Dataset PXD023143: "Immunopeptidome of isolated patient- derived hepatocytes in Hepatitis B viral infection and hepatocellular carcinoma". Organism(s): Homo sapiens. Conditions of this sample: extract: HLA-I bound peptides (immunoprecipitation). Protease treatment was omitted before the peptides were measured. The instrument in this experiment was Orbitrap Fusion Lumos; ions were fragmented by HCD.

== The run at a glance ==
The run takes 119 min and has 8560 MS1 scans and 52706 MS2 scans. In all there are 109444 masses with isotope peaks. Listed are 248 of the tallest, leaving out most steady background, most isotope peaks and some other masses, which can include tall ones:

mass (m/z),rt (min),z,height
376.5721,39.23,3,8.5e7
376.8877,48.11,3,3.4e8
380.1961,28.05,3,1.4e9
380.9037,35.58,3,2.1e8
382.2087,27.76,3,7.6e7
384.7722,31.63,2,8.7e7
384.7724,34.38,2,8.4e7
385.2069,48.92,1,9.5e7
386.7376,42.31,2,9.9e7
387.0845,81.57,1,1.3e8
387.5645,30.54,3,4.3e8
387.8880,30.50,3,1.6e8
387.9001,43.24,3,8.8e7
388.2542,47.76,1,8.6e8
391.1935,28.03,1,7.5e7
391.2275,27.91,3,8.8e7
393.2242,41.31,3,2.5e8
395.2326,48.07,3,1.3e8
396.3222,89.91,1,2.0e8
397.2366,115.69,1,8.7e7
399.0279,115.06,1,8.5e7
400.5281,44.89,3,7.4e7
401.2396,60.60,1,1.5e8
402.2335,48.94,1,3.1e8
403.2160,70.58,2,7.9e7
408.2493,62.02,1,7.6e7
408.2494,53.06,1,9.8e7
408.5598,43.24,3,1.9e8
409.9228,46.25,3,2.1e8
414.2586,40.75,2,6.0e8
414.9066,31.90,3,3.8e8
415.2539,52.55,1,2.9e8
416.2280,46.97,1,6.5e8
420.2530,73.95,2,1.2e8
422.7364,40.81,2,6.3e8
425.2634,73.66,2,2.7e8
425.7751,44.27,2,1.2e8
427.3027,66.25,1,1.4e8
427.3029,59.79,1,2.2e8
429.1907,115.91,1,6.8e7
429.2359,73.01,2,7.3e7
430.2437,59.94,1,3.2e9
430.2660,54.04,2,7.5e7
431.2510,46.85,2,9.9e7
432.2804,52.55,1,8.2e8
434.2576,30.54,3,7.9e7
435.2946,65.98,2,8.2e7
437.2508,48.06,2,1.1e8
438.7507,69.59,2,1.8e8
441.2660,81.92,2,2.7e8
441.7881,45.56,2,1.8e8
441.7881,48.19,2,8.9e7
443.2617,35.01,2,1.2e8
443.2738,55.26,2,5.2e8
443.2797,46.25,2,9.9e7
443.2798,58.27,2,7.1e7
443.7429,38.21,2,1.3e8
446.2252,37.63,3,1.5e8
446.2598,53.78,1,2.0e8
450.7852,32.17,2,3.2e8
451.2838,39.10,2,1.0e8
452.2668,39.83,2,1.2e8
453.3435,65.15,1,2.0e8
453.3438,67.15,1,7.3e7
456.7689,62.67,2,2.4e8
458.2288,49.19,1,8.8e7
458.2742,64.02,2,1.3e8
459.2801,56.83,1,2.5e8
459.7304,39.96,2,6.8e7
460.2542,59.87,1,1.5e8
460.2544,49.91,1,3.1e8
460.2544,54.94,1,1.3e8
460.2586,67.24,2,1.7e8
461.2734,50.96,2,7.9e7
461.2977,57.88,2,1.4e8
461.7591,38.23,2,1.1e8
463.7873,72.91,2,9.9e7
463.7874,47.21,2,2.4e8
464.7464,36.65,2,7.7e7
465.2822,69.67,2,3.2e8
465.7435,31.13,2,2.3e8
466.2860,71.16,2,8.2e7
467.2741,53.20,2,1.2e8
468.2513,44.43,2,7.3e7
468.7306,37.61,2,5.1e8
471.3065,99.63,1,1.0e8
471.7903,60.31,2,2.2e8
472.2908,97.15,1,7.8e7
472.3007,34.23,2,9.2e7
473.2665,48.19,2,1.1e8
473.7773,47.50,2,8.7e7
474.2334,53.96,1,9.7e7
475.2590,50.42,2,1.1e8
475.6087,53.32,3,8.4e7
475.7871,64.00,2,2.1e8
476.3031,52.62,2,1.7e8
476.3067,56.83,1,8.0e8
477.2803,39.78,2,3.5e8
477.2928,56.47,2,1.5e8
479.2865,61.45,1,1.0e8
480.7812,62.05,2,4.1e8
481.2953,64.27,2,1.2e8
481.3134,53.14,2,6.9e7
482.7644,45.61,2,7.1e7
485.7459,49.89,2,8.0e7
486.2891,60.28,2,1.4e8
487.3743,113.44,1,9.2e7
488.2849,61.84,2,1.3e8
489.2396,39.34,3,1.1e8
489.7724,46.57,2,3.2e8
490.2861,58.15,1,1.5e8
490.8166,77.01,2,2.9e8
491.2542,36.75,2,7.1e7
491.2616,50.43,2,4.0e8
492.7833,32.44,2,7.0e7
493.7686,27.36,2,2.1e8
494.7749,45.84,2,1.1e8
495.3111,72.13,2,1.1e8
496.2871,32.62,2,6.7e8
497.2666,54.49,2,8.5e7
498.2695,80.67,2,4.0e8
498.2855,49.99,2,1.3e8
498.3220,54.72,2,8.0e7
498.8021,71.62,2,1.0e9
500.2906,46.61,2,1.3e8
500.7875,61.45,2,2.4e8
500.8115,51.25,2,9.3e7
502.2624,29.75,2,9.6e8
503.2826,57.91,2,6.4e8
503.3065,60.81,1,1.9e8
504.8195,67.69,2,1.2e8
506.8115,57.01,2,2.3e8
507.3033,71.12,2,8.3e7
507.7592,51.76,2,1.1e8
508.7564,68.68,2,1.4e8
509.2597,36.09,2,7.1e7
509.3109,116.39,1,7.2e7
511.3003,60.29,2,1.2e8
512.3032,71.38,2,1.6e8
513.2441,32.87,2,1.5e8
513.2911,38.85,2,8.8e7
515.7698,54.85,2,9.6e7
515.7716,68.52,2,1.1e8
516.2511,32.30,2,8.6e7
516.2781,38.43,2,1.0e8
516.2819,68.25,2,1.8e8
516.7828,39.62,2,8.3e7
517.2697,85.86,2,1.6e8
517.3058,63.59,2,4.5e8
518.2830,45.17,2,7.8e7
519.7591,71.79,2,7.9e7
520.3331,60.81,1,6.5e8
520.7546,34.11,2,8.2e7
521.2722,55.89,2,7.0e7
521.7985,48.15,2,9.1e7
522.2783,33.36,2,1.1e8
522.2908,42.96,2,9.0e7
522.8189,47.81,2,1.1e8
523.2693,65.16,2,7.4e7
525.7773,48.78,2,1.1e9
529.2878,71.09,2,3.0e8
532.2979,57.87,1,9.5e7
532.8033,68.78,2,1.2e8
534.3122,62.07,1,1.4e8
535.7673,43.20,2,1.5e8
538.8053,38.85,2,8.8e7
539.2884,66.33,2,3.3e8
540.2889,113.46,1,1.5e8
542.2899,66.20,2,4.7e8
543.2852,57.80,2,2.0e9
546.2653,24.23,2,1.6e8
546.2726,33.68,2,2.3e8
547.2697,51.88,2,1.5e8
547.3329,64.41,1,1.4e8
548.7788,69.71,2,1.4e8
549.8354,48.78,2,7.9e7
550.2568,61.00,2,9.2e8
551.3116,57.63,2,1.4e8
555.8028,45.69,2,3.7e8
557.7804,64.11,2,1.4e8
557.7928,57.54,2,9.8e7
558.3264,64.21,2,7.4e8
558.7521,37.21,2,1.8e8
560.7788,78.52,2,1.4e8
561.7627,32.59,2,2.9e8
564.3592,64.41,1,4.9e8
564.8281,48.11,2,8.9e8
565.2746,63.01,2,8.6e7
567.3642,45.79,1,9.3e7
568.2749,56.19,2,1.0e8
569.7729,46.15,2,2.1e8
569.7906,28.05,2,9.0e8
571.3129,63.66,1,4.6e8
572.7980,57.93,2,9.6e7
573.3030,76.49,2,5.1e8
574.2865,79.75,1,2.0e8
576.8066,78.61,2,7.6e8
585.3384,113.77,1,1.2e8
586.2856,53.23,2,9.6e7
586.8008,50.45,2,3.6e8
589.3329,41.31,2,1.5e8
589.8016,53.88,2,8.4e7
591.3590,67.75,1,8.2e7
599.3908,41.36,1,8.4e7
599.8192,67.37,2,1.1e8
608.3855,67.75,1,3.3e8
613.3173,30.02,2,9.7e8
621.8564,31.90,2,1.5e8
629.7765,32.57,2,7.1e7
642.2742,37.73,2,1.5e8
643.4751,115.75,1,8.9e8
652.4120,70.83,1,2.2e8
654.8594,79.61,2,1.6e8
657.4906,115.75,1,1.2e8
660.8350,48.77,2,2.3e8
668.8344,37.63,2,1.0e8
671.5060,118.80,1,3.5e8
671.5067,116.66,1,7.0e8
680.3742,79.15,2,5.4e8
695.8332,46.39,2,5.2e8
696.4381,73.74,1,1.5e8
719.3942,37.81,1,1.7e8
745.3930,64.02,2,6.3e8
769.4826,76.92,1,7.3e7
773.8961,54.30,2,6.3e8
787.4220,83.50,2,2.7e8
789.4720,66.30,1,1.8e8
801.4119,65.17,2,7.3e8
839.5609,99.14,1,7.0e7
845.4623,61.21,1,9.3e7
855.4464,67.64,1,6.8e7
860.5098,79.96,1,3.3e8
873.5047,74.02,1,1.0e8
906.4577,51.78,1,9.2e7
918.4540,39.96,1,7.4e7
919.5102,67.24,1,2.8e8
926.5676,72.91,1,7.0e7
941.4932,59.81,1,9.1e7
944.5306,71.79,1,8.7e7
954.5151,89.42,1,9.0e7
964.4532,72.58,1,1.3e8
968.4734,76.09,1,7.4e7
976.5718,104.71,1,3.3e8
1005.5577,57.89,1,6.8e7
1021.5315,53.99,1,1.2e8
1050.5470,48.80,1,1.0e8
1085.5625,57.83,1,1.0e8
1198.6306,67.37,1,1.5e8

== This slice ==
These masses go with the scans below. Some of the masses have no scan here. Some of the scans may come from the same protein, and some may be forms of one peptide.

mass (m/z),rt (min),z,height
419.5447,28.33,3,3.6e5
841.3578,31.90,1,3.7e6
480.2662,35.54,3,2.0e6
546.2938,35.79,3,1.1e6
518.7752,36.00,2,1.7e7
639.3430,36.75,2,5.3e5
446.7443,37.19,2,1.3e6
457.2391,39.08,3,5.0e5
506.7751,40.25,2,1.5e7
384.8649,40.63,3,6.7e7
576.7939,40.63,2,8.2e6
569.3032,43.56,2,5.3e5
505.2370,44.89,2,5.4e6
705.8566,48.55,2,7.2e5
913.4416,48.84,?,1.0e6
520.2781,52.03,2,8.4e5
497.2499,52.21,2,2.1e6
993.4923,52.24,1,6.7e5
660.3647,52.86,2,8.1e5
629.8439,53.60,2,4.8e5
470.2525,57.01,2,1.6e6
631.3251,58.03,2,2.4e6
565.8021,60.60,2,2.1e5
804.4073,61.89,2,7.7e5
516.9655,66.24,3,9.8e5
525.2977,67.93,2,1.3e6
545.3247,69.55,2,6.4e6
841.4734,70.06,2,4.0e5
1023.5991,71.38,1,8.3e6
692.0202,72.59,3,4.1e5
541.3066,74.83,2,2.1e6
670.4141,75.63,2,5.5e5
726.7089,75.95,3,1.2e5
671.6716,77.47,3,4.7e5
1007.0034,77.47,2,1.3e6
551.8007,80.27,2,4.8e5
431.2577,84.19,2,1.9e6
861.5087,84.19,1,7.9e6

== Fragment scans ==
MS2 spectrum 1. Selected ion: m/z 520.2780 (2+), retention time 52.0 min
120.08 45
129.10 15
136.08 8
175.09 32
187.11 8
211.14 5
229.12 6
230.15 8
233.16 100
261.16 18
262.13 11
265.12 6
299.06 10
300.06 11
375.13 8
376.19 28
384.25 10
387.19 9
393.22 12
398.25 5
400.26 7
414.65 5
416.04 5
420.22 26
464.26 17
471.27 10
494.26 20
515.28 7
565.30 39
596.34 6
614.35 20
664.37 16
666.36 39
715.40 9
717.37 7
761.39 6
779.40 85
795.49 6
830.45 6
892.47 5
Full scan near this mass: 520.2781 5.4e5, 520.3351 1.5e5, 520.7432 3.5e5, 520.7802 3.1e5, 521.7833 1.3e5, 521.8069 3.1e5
Best match: FIDVATKVM[Oxidation], confident
Source protein: Carbamoyl-phosphate synthase [ammonia], mitochondrial (CPS1, P31327)
Explained peaks:
120.08,imm F
229.12,internal ID
230.15,internal TK
233.16,a2
261.16,b2
265.12,y2
376.19,b3
387.19,internal DVAT
393.22,y3
400.26,internal VATK
494.26,y4
565.30,y5
664.37,y6
715.40,y7-64
761.39,y7-18
779.40,y7
892.47,y8

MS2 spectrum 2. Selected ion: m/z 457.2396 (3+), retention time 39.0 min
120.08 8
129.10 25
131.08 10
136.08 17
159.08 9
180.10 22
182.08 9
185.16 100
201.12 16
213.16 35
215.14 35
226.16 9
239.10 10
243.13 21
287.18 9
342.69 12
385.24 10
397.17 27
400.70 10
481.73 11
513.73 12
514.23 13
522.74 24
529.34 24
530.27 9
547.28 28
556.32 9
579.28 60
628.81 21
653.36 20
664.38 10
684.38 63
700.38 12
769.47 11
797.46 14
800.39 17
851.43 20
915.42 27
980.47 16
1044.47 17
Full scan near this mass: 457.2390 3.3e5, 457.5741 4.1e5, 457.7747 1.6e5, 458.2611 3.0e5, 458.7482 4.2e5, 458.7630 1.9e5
Best match: IVLEDGTKM[Oxidation]KGY, confident
Source protein: Carbamoyl-phosphate synthase [ammonia], mitochondrial (CPS1, P31327)
Explained peaks:
131.08,internal GT-28
136.08,imm Y
159.08,internal GT
182.08,y1
185.16,a2
213.16,b2
215.14,internal LE-28
239.10,y2
243.13,internal LE
400.70,y7^2
513.73,y9-18^2
514.23,y4
522.74,y9^2
547.28,y10-64^2
579.28,y10^2
628.81,y11^2
800.39,y7
851.43,y8-64
915.42,y8
980.47,y9-64
1044.47,y9

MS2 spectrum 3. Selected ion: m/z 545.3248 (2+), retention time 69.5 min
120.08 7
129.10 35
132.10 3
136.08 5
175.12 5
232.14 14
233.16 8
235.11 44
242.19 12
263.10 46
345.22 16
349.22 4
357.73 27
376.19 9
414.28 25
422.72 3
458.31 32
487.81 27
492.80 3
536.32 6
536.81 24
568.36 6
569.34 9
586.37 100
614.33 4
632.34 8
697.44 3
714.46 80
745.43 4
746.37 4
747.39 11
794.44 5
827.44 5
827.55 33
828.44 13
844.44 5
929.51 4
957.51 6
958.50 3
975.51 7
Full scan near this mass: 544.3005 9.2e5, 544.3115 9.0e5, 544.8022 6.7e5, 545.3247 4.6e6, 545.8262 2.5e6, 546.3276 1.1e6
Best match: DFLKQIIGR, confident
Source protein: U6 snRNA-associated Sm-like protein LSm6 (LSM6, P62312)
Explained peaks:
120.08,imm F
175.12,y1
232.14,y2
235.11,a2
242.19,internal LK
263.10,b2
345.22,y3
349.22,y6-17^2
357.73,y6^2
376.19,b3
414.28,y7^2
458.31,y4
487.81,y8^2
536.32,p-18^2
536.81,p-17^2
569.34,y5-17
586.37,y5
614.33,b5-18
632.34,b5
697.44,y6-17
714.46,y6
745.43,b6
827.55,y7

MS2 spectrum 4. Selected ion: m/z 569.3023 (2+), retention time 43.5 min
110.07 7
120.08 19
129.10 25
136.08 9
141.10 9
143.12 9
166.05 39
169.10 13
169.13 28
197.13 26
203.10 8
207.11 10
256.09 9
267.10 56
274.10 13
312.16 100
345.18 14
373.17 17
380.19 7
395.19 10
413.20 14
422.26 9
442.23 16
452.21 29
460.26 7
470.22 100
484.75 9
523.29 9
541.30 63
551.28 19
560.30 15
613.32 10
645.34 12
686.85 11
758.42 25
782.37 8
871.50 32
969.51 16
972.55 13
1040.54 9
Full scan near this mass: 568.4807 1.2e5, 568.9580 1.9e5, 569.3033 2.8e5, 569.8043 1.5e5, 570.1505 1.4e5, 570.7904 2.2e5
Best match: PAYKGQILTM[Oxidation], confident
Source protein: Carbamoyl-phosphate synthase [ammonia], mitochondrial (CPS1, P31327)
Explained peaks:
136.08,imm Y
141.10,a2
166.05,y1
169.10,b2
203.10,y2-64
267.10,y2
380.19,y3
460.26,b4
560.30,p-18^2
645.34,b6
758.42,b7
871.50,b8
969.51,y8
972.55,b9
1040.54,y9

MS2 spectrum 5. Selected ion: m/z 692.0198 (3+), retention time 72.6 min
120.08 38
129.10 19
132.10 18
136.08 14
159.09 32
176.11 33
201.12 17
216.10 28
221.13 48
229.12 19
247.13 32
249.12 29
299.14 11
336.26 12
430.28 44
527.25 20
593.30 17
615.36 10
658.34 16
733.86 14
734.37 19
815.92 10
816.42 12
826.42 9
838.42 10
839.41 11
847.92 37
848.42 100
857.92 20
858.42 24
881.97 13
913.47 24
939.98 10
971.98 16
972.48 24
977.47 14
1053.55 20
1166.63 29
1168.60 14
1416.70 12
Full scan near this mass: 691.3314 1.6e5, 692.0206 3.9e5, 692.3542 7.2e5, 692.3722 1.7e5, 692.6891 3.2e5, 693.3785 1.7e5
Best match: FTPRLPM[Oxidation]NKEWPSNLDL, probable
Source protein: Carbamoyl-phosphate synthase [ammonia], mitochondrial (CPS1, P31327)
Explained peaks:
120.08,imm F
132.10,y1
159.09,imm W
221.13,a2
229.12,y2-18
247.13,y2
249.12,b2
299.14,internal PSN
527.25,internal PSNLD
615.36,b5
658.34,y6
857.92,b14^2
858.42,b14^2 iso1
913.47,y15^2
971.98,b16^2
972.48,b16^2 iso1
1166.63,b10-64
1416.70,b11

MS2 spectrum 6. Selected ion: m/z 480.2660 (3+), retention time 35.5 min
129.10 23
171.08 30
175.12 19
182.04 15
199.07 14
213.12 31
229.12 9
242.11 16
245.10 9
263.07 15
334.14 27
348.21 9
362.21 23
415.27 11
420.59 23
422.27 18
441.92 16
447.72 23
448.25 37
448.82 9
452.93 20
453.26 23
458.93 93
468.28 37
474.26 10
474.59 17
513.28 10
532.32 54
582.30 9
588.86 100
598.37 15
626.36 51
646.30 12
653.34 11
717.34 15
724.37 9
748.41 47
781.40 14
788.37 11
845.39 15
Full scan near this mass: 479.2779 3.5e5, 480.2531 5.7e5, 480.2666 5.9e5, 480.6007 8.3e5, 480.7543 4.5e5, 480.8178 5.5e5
Best match: DM[Oxidation]LKIRSEFKR, probable
Source protein: Annexin A2 (ANXA2, P07355) (or a close relative)
Explained peaks:
175.12,y1
199.07,b2-64
263.07,b2
441.92,y10^3
458.93,p-64^3
468.28,y7^2
474.26,p-18^3
474.59,p-17^3
532.32,y8^2
588.86,y9^2

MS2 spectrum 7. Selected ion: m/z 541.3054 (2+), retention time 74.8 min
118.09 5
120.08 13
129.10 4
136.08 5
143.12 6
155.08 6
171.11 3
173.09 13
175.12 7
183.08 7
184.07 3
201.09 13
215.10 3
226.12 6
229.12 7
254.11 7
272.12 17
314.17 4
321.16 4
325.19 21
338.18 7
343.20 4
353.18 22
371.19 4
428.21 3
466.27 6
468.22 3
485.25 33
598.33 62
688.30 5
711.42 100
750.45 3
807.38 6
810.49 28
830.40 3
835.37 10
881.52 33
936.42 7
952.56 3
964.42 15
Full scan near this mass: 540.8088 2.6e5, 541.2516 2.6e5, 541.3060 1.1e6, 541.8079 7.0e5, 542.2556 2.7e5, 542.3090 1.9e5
Best match: EAAVLLFYR, confident
Source protein: Intelectin-1 (ITLN1, Q8WWA0) (or a close relative)
Explained peaks:
120.08,imm F
136.08,imm Y
143.12,internal AV-28
171.11,internal AV
173.09,a2
175.12,y1
183.08,b2-18
201.09,b2
254.11,b3-18
272.12,b3
321.16,y2-17
338.18,y2
343.20,a4
353.18,b4-18
371.19,b4
466.27,b5-18
468.22,y3-17
485.25,y3
598.33,y4
711.42,y5
810.49,y6
881.52,y7
952.56,y8

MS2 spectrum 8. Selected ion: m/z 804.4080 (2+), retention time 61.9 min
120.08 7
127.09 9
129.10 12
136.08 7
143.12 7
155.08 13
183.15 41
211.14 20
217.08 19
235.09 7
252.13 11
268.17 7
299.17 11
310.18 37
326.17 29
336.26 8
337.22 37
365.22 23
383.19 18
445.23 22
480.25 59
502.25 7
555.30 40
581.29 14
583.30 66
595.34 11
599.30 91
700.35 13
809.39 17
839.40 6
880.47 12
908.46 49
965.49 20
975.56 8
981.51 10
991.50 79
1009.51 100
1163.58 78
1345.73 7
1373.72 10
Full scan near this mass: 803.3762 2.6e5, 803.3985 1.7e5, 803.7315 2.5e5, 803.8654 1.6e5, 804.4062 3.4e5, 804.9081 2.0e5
Best match: AVQFHPEVTPGPIDT, confident
Source protein: Carbamoyl-phosphate synthase [ammonia], mitochondrial (CPS1, P31327)
Explained peaks:
120.08,imm F
127.09,internal PG-28
143.12,a2
155.08,internal PG
183.15,internal PI-28
211.14,internal PI
217.08,y2-18
235.09,y2
252.13,internal PGP
268.17,internal GPI
299.17,b3
326.17,internal PEV
365.22,internal PGPI
383.19,internal GPID
445.23,y4
480.25,internal PGPID
502.25,y5
555.30,a5
581.29,y6-18
583.30,b5
599.30,y6
700.35,y7
809.39,b7
880.47,a8
908.46,b8
981.51,a9
991.50,b9-18
1009.51,b9
1163.58,b11
1345.73,a13
1373.72,b13

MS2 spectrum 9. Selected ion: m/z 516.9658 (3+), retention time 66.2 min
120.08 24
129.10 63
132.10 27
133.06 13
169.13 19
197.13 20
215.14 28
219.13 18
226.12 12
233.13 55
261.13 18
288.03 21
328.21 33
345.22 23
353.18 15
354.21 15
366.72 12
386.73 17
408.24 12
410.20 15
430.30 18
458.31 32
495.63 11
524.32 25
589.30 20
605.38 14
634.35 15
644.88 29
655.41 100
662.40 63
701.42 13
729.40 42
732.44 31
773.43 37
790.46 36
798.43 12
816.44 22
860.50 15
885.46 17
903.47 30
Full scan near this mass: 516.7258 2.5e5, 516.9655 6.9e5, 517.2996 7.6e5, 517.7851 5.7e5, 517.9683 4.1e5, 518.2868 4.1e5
Best match: M[Oxidation]LSTGFKIPQKGIL, probable
Source protein: Carbamoyl-phosphate synthase [ammonia], mitochondrial (CPS1, P31327)
Explained peaks:
120.08,imm F
132.10,y1
197.13,b2-64
233.13,a2
261.13,b2
328.21,y6^2
354.21,internal PQK
430.30,y4
495.63,p-64^3
524.32,internal PQKGI
589.30,b6-64
644.88,y12^2
655.41,y6

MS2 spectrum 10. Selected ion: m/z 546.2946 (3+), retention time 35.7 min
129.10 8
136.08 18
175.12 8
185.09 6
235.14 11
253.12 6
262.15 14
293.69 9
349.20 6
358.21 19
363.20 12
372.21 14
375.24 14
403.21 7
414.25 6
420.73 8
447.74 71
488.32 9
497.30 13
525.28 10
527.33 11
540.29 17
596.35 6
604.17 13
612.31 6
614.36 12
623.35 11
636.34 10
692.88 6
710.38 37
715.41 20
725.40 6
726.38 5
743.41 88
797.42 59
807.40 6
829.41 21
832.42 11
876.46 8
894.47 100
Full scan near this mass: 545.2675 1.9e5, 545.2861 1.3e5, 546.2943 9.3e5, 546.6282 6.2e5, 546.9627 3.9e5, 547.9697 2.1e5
Best match: RKELSEPSSTRIYA, confident
Source protein: Carbamoyl-phosphate synthase [ammonia], mitochondrial (CPS1, P31327)
Explained peaks:
136.08,imm Y
185.09,internal PS
253.12,y2
363.20,b6-18^2
372.21,b6^2
414.25,b3
420.73,b7^2
447.74,y8^2
527.33,b4
540.29,p-18^3
596.35,b5-18
612.31,y11^2
614.36,b5
623.35,y5
636.34,b11^2
692.88,b12^2
710.38,y6
715.41,a6
725.40,b6-18
726.38,b6-17
743.41,b6
797.42,y7
876.46,y8-18
894.47,y8

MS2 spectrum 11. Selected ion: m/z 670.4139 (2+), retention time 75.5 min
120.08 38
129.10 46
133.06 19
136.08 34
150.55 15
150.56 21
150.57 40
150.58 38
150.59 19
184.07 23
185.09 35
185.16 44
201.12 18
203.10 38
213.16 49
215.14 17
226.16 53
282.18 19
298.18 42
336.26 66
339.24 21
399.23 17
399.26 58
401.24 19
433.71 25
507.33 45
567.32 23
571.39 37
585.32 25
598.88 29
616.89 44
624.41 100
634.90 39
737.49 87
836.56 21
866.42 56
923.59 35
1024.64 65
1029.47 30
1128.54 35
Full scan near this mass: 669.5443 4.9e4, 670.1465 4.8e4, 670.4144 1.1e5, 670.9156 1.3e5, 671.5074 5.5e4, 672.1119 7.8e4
Best match: TTITSVLPKPALV, confident
Source protein: Carbamoyl-phosphate synthase [ammonia], mitochondrial (CPS1, P31327)
Explained peaks:
185.09,b2-18
203.10,b2
213.16,y2-18
282.18,internal PAL
298.18,b3-18
339.24,internal LPK
399.26,y4
401.24,internal ITSV
507.33,internal PKPAL
585.32,b6-18
624.41,y6
737.49,y7
836.56,y8
923.59,y9
1024.64,y10

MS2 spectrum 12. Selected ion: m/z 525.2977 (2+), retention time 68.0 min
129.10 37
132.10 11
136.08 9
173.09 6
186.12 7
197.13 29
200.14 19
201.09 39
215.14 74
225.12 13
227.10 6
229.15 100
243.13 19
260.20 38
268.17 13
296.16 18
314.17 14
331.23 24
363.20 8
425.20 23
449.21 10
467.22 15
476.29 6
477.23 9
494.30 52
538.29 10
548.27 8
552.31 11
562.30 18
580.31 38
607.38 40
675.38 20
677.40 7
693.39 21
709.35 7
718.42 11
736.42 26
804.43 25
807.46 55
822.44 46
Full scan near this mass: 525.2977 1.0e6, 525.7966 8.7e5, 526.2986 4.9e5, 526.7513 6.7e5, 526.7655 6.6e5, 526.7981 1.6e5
Best match: ELAEIYAKL, confident
Source protein: ATP-binding cassette sub-family F member 3 (ABCF3, Q9NUQ8)
Explained peaks:
132.10,y1
136.08,imm Y
173.09,internal AE-28
200.14,internal AK
201.09,internal AE
215.14,a2
225.12,b2-18
243.13,b2
260.20,y2
296.16,b3-18
314.17,b3
331.23,y3
363.20,internal YAK
425.20,b4-18
476.29,y4-18
477.23,internal AEIY
494.30,y4
538.29,b5-18
607.38,y5
718.42,y6-18
736.42,y6
807.46,y7

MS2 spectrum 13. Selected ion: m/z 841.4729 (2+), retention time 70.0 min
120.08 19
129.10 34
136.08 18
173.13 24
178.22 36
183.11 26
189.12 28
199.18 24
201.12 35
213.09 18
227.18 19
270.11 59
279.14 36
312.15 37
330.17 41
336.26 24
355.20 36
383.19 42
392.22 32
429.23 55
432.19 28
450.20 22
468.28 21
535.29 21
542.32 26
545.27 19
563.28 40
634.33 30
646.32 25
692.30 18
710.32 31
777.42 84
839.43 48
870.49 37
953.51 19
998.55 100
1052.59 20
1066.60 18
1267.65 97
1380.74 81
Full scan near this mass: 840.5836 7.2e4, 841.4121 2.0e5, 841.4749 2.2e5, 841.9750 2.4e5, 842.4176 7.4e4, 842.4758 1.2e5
Best match: VTEVIKAEQPDGLILG, confident
Source protein: Carbamoyl-phosphate synthase [ammonia], mitochondrial (CPS1, P31327)
Explained peaks:
173.13,a2
183.11,b2-18
189.12,y2
199.18,internal LI-28
201.12,b2
213.09,internal PD
227.18,internal LI
270.11,internal PDG
312.15,b3-18
330.17,b3
383.19,internal PDGL
429.23,b4
542.32,b5
634.33,b12^2
870.49,b8
998.55,b9
1267.65,b12
1380.74,b13

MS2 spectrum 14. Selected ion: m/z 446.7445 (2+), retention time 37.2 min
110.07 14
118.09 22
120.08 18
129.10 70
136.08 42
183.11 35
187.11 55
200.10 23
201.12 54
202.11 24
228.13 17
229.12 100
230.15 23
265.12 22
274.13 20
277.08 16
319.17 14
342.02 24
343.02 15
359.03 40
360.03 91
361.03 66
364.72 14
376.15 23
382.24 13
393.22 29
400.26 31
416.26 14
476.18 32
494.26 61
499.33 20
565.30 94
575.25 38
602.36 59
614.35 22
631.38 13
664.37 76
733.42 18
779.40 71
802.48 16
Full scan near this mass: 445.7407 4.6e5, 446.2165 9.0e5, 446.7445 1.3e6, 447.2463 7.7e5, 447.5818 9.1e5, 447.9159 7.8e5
Against scan 1, this peptide measures about 147.07 Da lighter. Shared peaks include that scan's y2, y3, y4, y5, y6 and y7. Moved by the same mass: scan 1's b3 to 229.12 (b2 here).
Best match: IDVATKVM[Oxidation], confident
Source protein: Carbamoyl-phosphate synthase [ammonia], mitochondrial (CPS1, P31327)
Explained peaks:
201.12,a2
229.12,b2
265.12,y2
393.22,y3
400.26,internal VATK
494.26,y4
565.30,y5
664.37,y6
779.40,y7

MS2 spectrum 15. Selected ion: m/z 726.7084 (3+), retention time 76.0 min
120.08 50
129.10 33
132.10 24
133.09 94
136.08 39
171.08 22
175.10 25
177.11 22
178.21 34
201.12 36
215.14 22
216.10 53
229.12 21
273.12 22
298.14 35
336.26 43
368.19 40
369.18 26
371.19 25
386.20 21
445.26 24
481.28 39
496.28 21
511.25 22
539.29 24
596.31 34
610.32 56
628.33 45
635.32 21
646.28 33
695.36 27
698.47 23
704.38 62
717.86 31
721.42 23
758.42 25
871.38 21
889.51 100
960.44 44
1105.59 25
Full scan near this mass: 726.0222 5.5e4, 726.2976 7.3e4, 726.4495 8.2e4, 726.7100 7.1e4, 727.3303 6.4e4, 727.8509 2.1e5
Best match: NTGLGGYPEAITDPAYKGQIL, probable
Source protein: Carbamoyl-phosphate synthase [ammonia], mitochondrial (CPS1, P31327)
Explained peaks:
132.10,y1
136.08,imm Y
216.10,b2
273.12,b3
298.14,internal PEA
368.19,b4-18
369.18,b4-17
386.20,b4
445.26,y8^2
646.28,b7-17
721.42,y6
889.51,y8
960.44,b10
1105.59,y10

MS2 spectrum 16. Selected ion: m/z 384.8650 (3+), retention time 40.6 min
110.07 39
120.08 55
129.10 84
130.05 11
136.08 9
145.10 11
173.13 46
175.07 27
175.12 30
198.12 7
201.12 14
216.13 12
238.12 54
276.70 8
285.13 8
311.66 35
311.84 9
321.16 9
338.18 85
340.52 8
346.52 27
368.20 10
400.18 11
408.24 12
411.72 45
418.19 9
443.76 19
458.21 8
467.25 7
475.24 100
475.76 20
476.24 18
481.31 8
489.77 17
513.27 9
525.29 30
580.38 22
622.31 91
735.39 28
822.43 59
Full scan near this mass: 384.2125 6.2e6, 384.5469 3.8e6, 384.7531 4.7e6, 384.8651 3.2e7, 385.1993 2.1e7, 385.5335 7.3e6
Best match: DSKSLFHYR, confident
Source protein: Carbamoyl-phosphate synthase [ammonia], mitochondrial (CPS1, P31327)
Explained peaks:
110.07,imm H
120.08,imm F
136.08,imm Y
173.13,internal SL-28
175.07,a2
175.12,y1
198.12,internal SK-18
201.12,internal SL
216.13,internal SK
238.12,y3^2
285.13,internal FH
311.66,y4^2
321.16,y2-17
338.18,y2
346.52,y8^3
368.20,y5^2
400.18,b4-18
411.72,y6^2
418.19,b4
458.21,y3-17
467.25,y7-17^2
475.24,y3
475.76,y7^2
513.27,b5-18
622.31,y4
735.39,y5
822.43,y6

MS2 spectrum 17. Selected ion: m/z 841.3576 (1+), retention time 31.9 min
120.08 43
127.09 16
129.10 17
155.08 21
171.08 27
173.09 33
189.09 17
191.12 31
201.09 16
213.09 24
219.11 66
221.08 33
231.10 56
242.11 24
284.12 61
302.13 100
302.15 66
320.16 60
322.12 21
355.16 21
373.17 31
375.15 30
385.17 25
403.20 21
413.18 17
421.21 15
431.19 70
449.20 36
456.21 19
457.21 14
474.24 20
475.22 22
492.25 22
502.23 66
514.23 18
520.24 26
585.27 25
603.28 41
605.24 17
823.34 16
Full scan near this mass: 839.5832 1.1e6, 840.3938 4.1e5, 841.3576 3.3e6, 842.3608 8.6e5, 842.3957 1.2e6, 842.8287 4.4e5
Best match: FATEATSD, probable
Source protein: Carbamoyl-phosphate synthase [ammonia], mitochondrial (CPS1, P31327)
Explained peaks:
120.08,imm F
155.08,internal AT-18
171.08,internal TS-18
173.09,internal AT
189.09,internal TS
191.12,a2
201.09,internal EA
213.09,internal TE-18
219.11,b2
221.08,y2
231.10,internal TE
284.12,internal ATE-18
302.13,internal ATE
320.16,b3
322.12,y3
375.15,y4-18
421.21,a4
431.19,b4-18
449.20,b4
492.25,a5
502.23,b5-18
520.24,b5
603.28,b6-18
605.24,y6-18
823.34,p-18

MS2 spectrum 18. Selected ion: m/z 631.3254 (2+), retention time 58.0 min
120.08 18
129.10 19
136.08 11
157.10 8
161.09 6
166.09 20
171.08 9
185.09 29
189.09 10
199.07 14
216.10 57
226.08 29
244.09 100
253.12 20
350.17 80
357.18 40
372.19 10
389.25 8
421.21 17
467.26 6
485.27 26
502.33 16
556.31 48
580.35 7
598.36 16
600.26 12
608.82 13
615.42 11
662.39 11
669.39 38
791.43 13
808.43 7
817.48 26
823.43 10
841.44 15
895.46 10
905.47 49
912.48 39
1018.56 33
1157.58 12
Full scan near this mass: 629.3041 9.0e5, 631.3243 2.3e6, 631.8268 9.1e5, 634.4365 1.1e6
Best match: NEINEKIAPSF, confident
Source protein: Carbamoyl-phosphate synthase [ammonia], mitochondrial (CPS1, P31327)
Explained peaks:
120.08,imm F
157.10,internal PS-28
166.09,y1
185.09,internal PS
216.10,a2
226.08,b2-18
244.09,b2
253.12,y2
350.17,y3
357.18,b3
372.19,internal NEK
421.21,y4
485.27,internal INEK
600.26,b5
662.39,y6
791.43,y7
823.43,b7-18
841.44,b7
895.46,b8-17
905.47,y8
912.48,b8
1018.56,y9

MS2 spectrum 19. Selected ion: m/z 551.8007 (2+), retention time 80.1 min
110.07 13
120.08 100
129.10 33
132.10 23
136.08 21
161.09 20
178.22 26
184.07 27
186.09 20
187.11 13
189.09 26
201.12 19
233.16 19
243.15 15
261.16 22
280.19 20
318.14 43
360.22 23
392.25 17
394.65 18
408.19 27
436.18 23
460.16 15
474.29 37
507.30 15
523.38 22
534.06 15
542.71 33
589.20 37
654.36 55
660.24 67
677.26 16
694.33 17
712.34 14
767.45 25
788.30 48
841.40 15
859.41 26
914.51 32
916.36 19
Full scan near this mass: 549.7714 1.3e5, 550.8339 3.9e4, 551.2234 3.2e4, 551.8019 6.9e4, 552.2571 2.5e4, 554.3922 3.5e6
Best match: TSFIFFNKV, confident
Source protein: Serine/threonine-protein phosphatase 4 regulatory subunit 3B (PPP4R3B, Q5MIZ7)
Explained peaks:
120.08,imm F
161.09,a2
189.09,b2
318.14,b3-18
360.22,y3
507.30,y4
654.36,y5
767.45,y6
914.51,y7

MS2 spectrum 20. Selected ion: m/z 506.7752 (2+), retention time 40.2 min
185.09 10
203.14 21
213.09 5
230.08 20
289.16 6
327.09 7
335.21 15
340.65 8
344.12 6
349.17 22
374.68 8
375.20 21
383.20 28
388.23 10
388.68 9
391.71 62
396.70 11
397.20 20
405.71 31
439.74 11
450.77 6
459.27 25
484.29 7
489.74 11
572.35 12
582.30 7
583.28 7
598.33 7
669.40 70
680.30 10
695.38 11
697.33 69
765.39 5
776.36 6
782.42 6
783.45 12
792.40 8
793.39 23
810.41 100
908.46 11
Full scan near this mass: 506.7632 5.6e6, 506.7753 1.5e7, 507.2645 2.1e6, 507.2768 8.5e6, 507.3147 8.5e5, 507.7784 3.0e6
Best match: DPNKQNLIA, likely
Source protein: Carbamoyl-phosphate synthase [ammonia], mitochondrial (CPS1, P31327), if the peptide is right
Explained peaks:
185.09,a2
203.14,y2
213.09,b2
340.65,b6-17^2
349.17,b6^2
396.70,b7-18^2
397.20,b7-17^2
405.71,b7^2
484.29,internal KQNL
582.30,internal PNKQN
583.28,b5
680.30,b6-17
695.38,internal PNKQNL
697.33,b6
782.42,a7
792.40,b7-18
793.39,b7-17
810.41,b7
Probable second peptide in the scan: DNNPLAVNR, charge 2, m/z 506.76; its peaks: b2 230.08, y2 289.16, b3 344.12, y3 388.23, y4 459.27, y5 572.35, y6 669.40, y7 783.45

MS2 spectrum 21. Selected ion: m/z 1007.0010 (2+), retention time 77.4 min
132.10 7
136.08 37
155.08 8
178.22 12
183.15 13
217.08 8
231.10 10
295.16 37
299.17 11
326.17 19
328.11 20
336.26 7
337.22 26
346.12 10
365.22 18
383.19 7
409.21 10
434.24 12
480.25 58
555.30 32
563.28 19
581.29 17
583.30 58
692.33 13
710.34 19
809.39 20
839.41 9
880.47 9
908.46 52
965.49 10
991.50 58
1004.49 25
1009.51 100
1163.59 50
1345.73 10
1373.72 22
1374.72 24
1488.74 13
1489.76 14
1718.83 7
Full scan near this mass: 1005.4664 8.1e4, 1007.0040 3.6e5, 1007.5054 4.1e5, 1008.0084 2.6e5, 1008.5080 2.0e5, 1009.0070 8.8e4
Against scan 8, the neutral mass is about 405.19 Da heavier. Shared peaks include that scan's b3, b5, b7, b8, b9, b11 and b13. Shifted by that mass: that scan's y6 to 1004.49 (y9 here).
Best match: AVQFHPEVTPGPIDTEYL, confident
Source protein: Carbamoyl-phosphate synthase [ammonia], mitochondrial (CPS1, P31327)
Explained peaks:
132.10,y1
136.08,imm Y
155.08,internal PG
217.08,internal DT
231.10,internal TE
295.16,y2
299.17,b3
326.17,internal PEV
328.11,internal DTE-18
346.12,internal DTE
365.22,internal PGPI
383.19,internal GPID
480.25,internal PGPID
555.30,a5
581.29,internal PEVTPG
583.30,b5
809.39,b7
880.47,a8
908.46,b8
991.50,b9-18
1004.49,y9
1009.51,b9
1163.59,b11
1345.73,a13
1373.72,b13
1374.72,b13 iso1
1488.74,b14
1489.76,b14 iso1
1718.83,b16

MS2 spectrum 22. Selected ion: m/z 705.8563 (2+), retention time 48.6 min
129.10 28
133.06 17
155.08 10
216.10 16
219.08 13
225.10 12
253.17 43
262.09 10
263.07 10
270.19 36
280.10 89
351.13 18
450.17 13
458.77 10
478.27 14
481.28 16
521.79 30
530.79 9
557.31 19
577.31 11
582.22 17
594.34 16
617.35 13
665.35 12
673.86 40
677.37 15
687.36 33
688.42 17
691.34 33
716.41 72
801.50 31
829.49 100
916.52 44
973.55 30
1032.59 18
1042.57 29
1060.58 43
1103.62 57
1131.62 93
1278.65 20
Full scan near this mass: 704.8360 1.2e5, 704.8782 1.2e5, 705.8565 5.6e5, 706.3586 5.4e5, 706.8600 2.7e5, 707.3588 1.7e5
Best match: LRPSYVLSGSAM[Oxidation]N, confident
Source protein: Carbamoyl-phosphate synthase [ammonia], mitochondrial (CPS1, P31327)
Explained peaks:
133.06,y1
216.10,y2-64
219.08,internal AM[Oxidation]
253.17,b2-17
262.09,y2-18
263.07,y2-17
270.19,b2
280.10,y2
351.13,y3
458.77,b8^2
478.27,b9-18^2
521.79,b10-18^2
530.79,b10^2
557.31,b11-18^2
582.22,y6
617.35,b5
673.86,p-64^2
716.41,b6
801.50,a7
829.49,b7
916.52,b8
973.55,b9
1032.59,a10
1042.57,b10-18
1060.58,b10
1103.62,a11
1131.62,b11
1278.65,b12

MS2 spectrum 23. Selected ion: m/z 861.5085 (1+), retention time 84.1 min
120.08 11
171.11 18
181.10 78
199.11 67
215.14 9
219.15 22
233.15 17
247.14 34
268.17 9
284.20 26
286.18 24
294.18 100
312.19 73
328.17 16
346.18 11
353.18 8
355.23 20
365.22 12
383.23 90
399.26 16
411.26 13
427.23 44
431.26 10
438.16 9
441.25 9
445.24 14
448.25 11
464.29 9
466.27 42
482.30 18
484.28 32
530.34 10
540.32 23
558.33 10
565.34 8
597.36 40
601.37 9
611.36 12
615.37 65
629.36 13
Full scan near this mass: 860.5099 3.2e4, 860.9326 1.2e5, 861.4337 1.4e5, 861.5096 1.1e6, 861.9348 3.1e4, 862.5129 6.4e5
Best match: VFPTIATI, confident
Source protein: E3 ubiquitin-protein ligase MARCHF5 (MARCHF5, Q9NX47)
Explained peaks:
120.08,imm F
215.14,y2-18
219.15,a2
233.15,y2
247.14,b2
286.18,y3-18
294.18,internal PTI-18
312.19,internal PTI
328.17,internal FPT-18
346.18,internal FPT
383.23,internal PTIA
399.26,y4-18
427.23,b4-18
445.24,b4
484.28,internal PTIAT
530.34,a5
540.32,b5-18
558.33,b5
597.36,y6-18
601.37,a6
611.36,b6-18
615.37,y6
629.36,b6

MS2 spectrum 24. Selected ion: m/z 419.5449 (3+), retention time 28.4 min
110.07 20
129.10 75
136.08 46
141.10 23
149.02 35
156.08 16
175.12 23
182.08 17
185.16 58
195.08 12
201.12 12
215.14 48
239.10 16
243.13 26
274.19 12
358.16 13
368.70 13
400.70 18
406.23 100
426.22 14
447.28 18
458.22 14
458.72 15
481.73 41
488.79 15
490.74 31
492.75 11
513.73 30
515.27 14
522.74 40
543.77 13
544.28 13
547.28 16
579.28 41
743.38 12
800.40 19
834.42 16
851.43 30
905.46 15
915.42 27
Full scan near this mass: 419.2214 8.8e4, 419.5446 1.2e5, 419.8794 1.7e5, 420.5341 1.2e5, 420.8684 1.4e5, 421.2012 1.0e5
Relative to scan 2, the neutral mass is about 113.08 Da lighter. Shared peaks include scan 2's y1, y2, y7, y7^2, y8, y9^2 and y10^2.
Best match: VLEDGTKM[Oxidation]KGY, confident
Source protein: Carbamoyl-phosphate synthase [ammonia], mitochondrial (CPS1, P31327)
Explained peaks:
136.08,imm Y
182.08,y1
185.16,a2
239.10,y2
358.16,internal LED
368.70,y7-64^2
400.70,y7^2
426.22,y8-64^2
458.22,y8^2
458.72,y8^2 iso1
490.74,y9-64^2
513.73,y9-18^2
522.74,y9^2
547.28,y10-64^2
579.28,y10^2
743.38,y6
800.40,y7
851.43,y8-64
915.42,y8

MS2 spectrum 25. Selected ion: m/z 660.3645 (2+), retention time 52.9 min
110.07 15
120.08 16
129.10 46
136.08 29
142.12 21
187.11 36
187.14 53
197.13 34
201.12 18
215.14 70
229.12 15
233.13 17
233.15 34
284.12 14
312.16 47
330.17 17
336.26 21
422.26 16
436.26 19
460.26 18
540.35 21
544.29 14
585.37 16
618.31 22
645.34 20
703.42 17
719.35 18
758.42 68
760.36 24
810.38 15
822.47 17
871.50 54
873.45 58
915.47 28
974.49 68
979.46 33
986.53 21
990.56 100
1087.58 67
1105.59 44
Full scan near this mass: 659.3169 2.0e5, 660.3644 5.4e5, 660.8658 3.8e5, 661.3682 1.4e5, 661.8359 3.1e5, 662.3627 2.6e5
Best match: ITDPAYKGQILT, probable
Source protein: Carbamoyl-phosphate synthase [ammonia], mitochondrial (CPS1, P31327)
Explained peaks:
136.08,imm Y
187.14,a2
197.13,b2-18
215.14,b2
233.15,y2
284.12,internal DPA
312.16,b3-18
330.17,b3
460.26,internal PAYK
544.29,b10^2
645.34,internal PAYKGQ
822.47,y7
974.49,b9
990.56,y9
1087.58,b10
1105.59,y10

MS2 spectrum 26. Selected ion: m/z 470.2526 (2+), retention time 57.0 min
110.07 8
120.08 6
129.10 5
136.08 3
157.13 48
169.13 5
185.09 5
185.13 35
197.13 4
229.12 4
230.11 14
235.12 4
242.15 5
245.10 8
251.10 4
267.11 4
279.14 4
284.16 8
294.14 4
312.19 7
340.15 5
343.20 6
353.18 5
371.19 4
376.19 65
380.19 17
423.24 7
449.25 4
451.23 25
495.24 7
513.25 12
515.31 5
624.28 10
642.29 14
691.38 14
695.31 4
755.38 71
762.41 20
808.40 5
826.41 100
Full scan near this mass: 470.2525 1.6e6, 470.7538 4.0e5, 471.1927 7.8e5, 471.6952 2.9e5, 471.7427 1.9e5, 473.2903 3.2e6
Best match: IALEHPM[Oxidation]L, confident
Source protein: Muskelin (MKLN1, Q9UL63)
Explained peaks:
110.07,imm H
157.13,a2
185.13,b2
235.12,internal HP
245.10,internal PM[Oxidation]
267.11,internal EH
279.14,y2
312.19,y3-64
376.19,y3
380.19,internal LEH
449.25,y4-64
451.23,internal ALEH
495.24,y4-18
513.25,y4
624.28,y5-18
642.29,y5
691.38,y6-64
755.38,y6
762.41,y7-64
808.40,b7
826.41,y7

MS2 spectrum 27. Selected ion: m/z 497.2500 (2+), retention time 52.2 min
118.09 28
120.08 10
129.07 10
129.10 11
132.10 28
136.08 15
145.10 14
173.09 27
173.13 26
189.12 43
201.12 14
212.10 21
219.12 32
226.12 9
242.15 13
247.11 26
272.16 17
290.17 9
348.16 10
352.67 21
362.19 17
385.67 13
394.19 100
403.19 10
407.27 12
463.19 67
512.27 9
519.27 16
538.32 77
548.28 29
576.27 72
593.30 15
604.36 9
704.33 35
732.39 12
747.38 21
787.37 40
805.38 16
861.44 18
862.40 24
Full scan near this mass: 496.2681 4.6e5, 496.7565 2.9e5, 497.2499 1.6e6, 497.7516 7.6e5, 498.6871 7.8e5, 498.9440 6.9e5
Best match: M[Oxidation]VTDIQTAV, confident
Source protein: Prosaposin (PSAP, P07602)
Explained peaks:
118.09,y1
145.10,internal TA-28
173.09,internal TA
173.13,internal VT-28
189.12,y2
201.12,internal VT
219.12,a2
242.15,internal IQ
247.11,b2
272.16,y3-18
290.17,y3
348.16,b3
463.19,b4
512.27,b5-64
548.28,a5
576.27,b5
704.33,b6
787.37,b7-18
805.38,b7

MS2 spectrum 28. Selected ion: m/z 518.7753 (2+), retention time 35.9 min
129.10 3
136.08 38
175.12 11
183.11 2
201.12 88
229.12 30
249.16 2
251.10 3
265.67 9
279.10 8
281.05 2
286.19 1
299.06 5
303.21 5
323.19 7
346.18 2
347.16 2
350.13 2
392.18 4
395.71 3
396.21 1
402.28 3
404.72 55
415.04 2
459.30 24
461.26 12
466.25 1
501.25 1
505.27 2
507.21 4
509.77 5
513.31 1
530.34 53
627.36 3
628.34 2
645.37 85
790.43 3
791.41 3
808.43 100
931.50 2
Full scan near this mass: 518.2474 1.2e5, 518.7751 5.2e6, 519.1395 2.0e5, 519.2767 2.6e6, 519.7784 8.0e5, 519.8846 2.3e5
Best match: DLYDAGVKR, confident
Source protein: Annexin A2 (ANXA2, P07355) (or a close relative)
Explained peaks:
136.08,imm Y
175.12,y1
201.12,a2
229.12,b2
251.10,internal YD-28
265.67,y5^2
279.10,internal YD
286.19,y2-17
303.21,y2
323.19,y6^2
350.13,internal YDA
392.18,b3
395.71,y7-18^2
396.21,y7-17^2
402.28,y3
404.72,y7^2
459.30,y4
461.26,y8^2
507.21,b4
509.77,p-18^2
513.31,y5-17
530.34,y5
627.36,y6-18
628.34,y6-17
645.37,y6
790.43,y7-18
791.41,y7-17
808.43,y7

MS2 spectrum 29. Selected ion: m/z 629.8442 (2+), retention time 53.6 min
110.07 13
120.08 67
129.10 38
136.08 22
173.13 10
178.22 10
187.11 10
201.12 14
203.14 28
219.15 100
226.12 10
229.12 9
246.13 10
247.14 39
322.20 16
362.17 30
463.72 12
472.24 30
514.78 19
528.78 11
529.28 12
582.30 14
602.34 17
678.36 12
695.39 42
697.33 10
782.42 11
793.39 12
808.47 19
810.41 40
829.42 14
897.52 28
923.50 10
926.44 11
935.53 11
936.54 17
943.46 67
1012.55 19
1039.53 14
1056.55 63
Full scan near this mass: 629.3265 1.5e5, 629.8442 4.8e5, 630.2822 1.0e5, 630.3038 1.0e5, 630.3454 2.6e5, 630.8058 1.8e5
Best match: FVDPNKQNLIA, confident
Source protein: Carbamoyl-phosphate synthase [ammonia], mitochondrial (CPS1, P31327)
Explained peaks:
120.08,imm F
203.14,y2
219.15,a2
247.14,b2
362.17,b3
463.72,b8-17^2
472.24,b8^2
528.78,b9^2
529.28,b9^2 iso1
582.30,internal PNKQN
695.39,internal PNKQNL
829.42,b7
897.52,y8
926.44,b8-17
943.46,b8
1012.55,y9
1039.53,b9-17
1056.55,b9

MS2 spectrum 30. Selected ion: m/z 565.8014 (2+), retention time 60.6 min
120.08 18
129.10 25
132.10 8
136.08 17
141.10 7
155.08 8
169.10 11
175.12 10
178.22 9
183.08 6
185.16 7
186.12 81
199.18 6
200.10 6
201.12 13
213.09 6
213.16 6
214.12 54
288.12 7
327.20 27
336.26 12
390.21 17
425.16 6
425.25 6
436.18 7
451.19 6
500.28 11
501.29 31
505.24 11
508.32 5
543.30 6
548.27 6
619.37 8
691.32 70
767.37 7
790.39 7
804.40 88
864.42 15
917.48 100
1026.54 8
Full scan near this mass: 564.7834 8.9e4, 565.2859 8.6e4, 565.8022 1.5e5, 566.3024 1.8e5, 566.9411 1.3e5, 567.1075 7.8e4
Best match: NVIIWDTNR, confident
Source protein: DDB1- and CUL4-associated factor 10 (DCAF10, Q5QP82)
Explained peaks:
175.12,y1
185.16,internal VI-28
186.12,a2
213.16,internal VI
214.12,b2
327.20,b3
390.21,y3
505.24,y4
691.32,y5
804.40,y6
917.48,y7

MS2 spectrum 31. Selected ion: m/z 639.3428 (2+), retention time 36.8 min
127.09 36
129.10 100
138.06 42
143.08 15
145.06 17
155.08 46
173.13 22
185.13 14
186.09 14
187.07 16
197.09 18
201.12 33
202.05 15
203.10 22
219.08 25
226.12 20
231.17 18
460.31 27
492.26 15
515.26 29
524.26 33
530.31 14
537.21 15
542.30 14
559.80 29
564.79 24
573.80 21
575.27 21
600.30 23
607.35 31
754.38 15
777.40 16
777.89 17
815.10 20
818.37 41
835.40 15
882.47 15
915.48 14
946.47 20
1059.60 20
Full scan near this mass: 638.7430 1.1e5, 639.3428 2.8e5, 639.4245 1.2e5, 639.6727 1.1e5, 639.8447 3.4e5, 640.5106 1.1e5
Best match: AM[Oxidation]KEENVKTVL, confident
Source protein: Carbamoyl-phosphate synthase [ammonia], mitochondrial (CPS1, P31327)
Explained peaks:
155.08,b2-64
219.08,b2
231.17,y2
460.31,y4
515.26,b9-18^2
524.26,b9^2
530.31,y9^2
564.79,b10-18^2
573.80,b10^2
607.35,p-64^2
754.38,b7-64
818.37,b7
882.47,b8-64
946.47,b8
1059.60,y9

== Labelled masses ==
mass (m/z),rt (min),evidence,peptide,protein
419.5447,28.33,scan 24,VLEDGTKM[Oxidation]KGY,CPS1
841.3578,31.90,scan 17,FATEATSD,CPS1
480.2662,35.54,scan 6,DM[Oxidation]LKIRSEFKR,ANXA2 (or a close relative)
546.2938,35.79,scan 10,RKELSEPSSTRIYA,CPS1
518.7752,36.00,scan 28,DLYDAGVKR,ANXA2 (or a close relative)
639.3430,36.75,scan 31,AM[Oxidation]KEENVKTVL,CPS1
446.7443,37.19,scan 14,IDVATKVM[Oxidation],CPS1
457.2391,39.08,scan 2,IVLEDGTKM[Oxidation]KGY,CPS1
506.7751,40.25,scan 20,DPNKQNLIA (uncertain),"CPS1, if the peptide is right"
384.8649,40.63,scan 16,DSKSLFHYR,CPS1
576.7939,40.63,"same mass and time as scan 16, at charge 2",DSKSLFHYR,CPS1
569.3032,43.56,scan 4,PAYKGQILTM[Oxidation],CPS1
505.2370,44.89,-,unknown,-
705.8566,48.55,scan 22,LRPSYVLSGSAM[Oxidation]N,CPS1
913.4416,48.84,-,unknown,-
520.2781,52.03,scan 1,FIDVATKVM[Oxidation],CPS1
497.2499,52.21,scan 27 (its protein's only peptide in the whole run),M[Oxidation]VTDIQTAV,PSAP (rests on one peptide)
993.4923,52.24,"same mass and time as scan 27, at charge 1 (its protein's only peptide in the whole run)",M[Oxidation]VTDIQTAV,PSAP (rests on one peptide)
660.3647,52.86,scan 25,ITDPAYKGQILT,CPS1
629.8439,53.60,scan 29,FVDPNKQNLIA,CPS1
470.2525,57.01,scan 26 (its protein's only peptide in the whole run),IALEHPM[Oxidation]L,MKLN1 (rests on one peptide)
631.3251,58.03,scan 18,NEINEKIAPSF,CPS1
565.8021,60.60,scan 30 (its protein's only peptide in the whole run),NVIIWDTNR,DCAF10 (rests on one peptide)
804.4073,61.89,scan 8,AVQFHPEVTPGPIDT,CPS1
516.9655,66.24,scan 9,M[Oxidation]LSTGFKIPQKGIL,CPS1
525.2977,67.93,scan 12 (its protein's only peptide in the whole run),ELAEIYAKL,ABCF3 (rests on one peptide)
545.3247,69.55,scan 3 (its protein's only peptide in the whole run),DFLKQIIGR,LSM6 (rests on one peptide)
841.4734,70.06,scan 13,VTEVIKAEQPDGLILG,CPS1
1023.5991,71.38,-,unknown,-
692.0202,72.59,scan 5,FTPRLPM[Oxidation]NKEWPSNLDL,CPS1
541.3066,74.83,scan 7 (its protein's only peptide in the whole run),EAAVLLFYR,ITLN1 (or a close relative) (rests on one peptide)
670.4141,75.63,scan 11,TTITSVLPKPALV,CPS1
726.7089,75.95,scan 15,NTGLGGYPEAITDPAYKGQIL,CPS1
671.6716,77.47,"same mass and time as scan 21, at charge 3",AVQFHPEVTPGPIDTEYL,CPS1
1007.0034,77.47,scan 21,AVQFHPEVTPGPIDTEYL,CPS1
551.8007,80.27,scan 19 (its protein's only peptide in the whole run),TSFIFFNKV,PPP4R3B (rests on one peptide)
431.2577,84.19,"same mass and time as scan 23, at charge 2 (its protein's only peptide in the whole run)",VFPTIATI,MARCHF5 (rests on one peptide)
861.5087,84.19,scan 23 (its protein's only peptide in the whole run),VFPTIATI,MARCHF5 (rests on one peptide)

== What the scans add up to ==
- Scans 1, 2, 4, 5, 8, 9, 10, 11, 13, 14, 15, 16, 17, 18, 21, 22, 24, 25, 29 and 31: 20 peptides of Carbamoyl-phosphate synthase [ammonia], mitochondrial (CPS1, P31327). These scans cover residues 48-59, 74-96, 192-202, 373-390, 404-416, 451-461, 492-507, 555-565, 823-853, 1128-1140, 1275-1283, 1350-1363, 1389-1396 and 1484-1492 of its 1500 residues. Scan 20 may belong here too.
- Scans 6 and 28: 2 peptides of Annexin A2 (ANXA2, P07355). These scans cover residues 197-205 and 299-309 of its 339 residues. Each could also come from a close relative.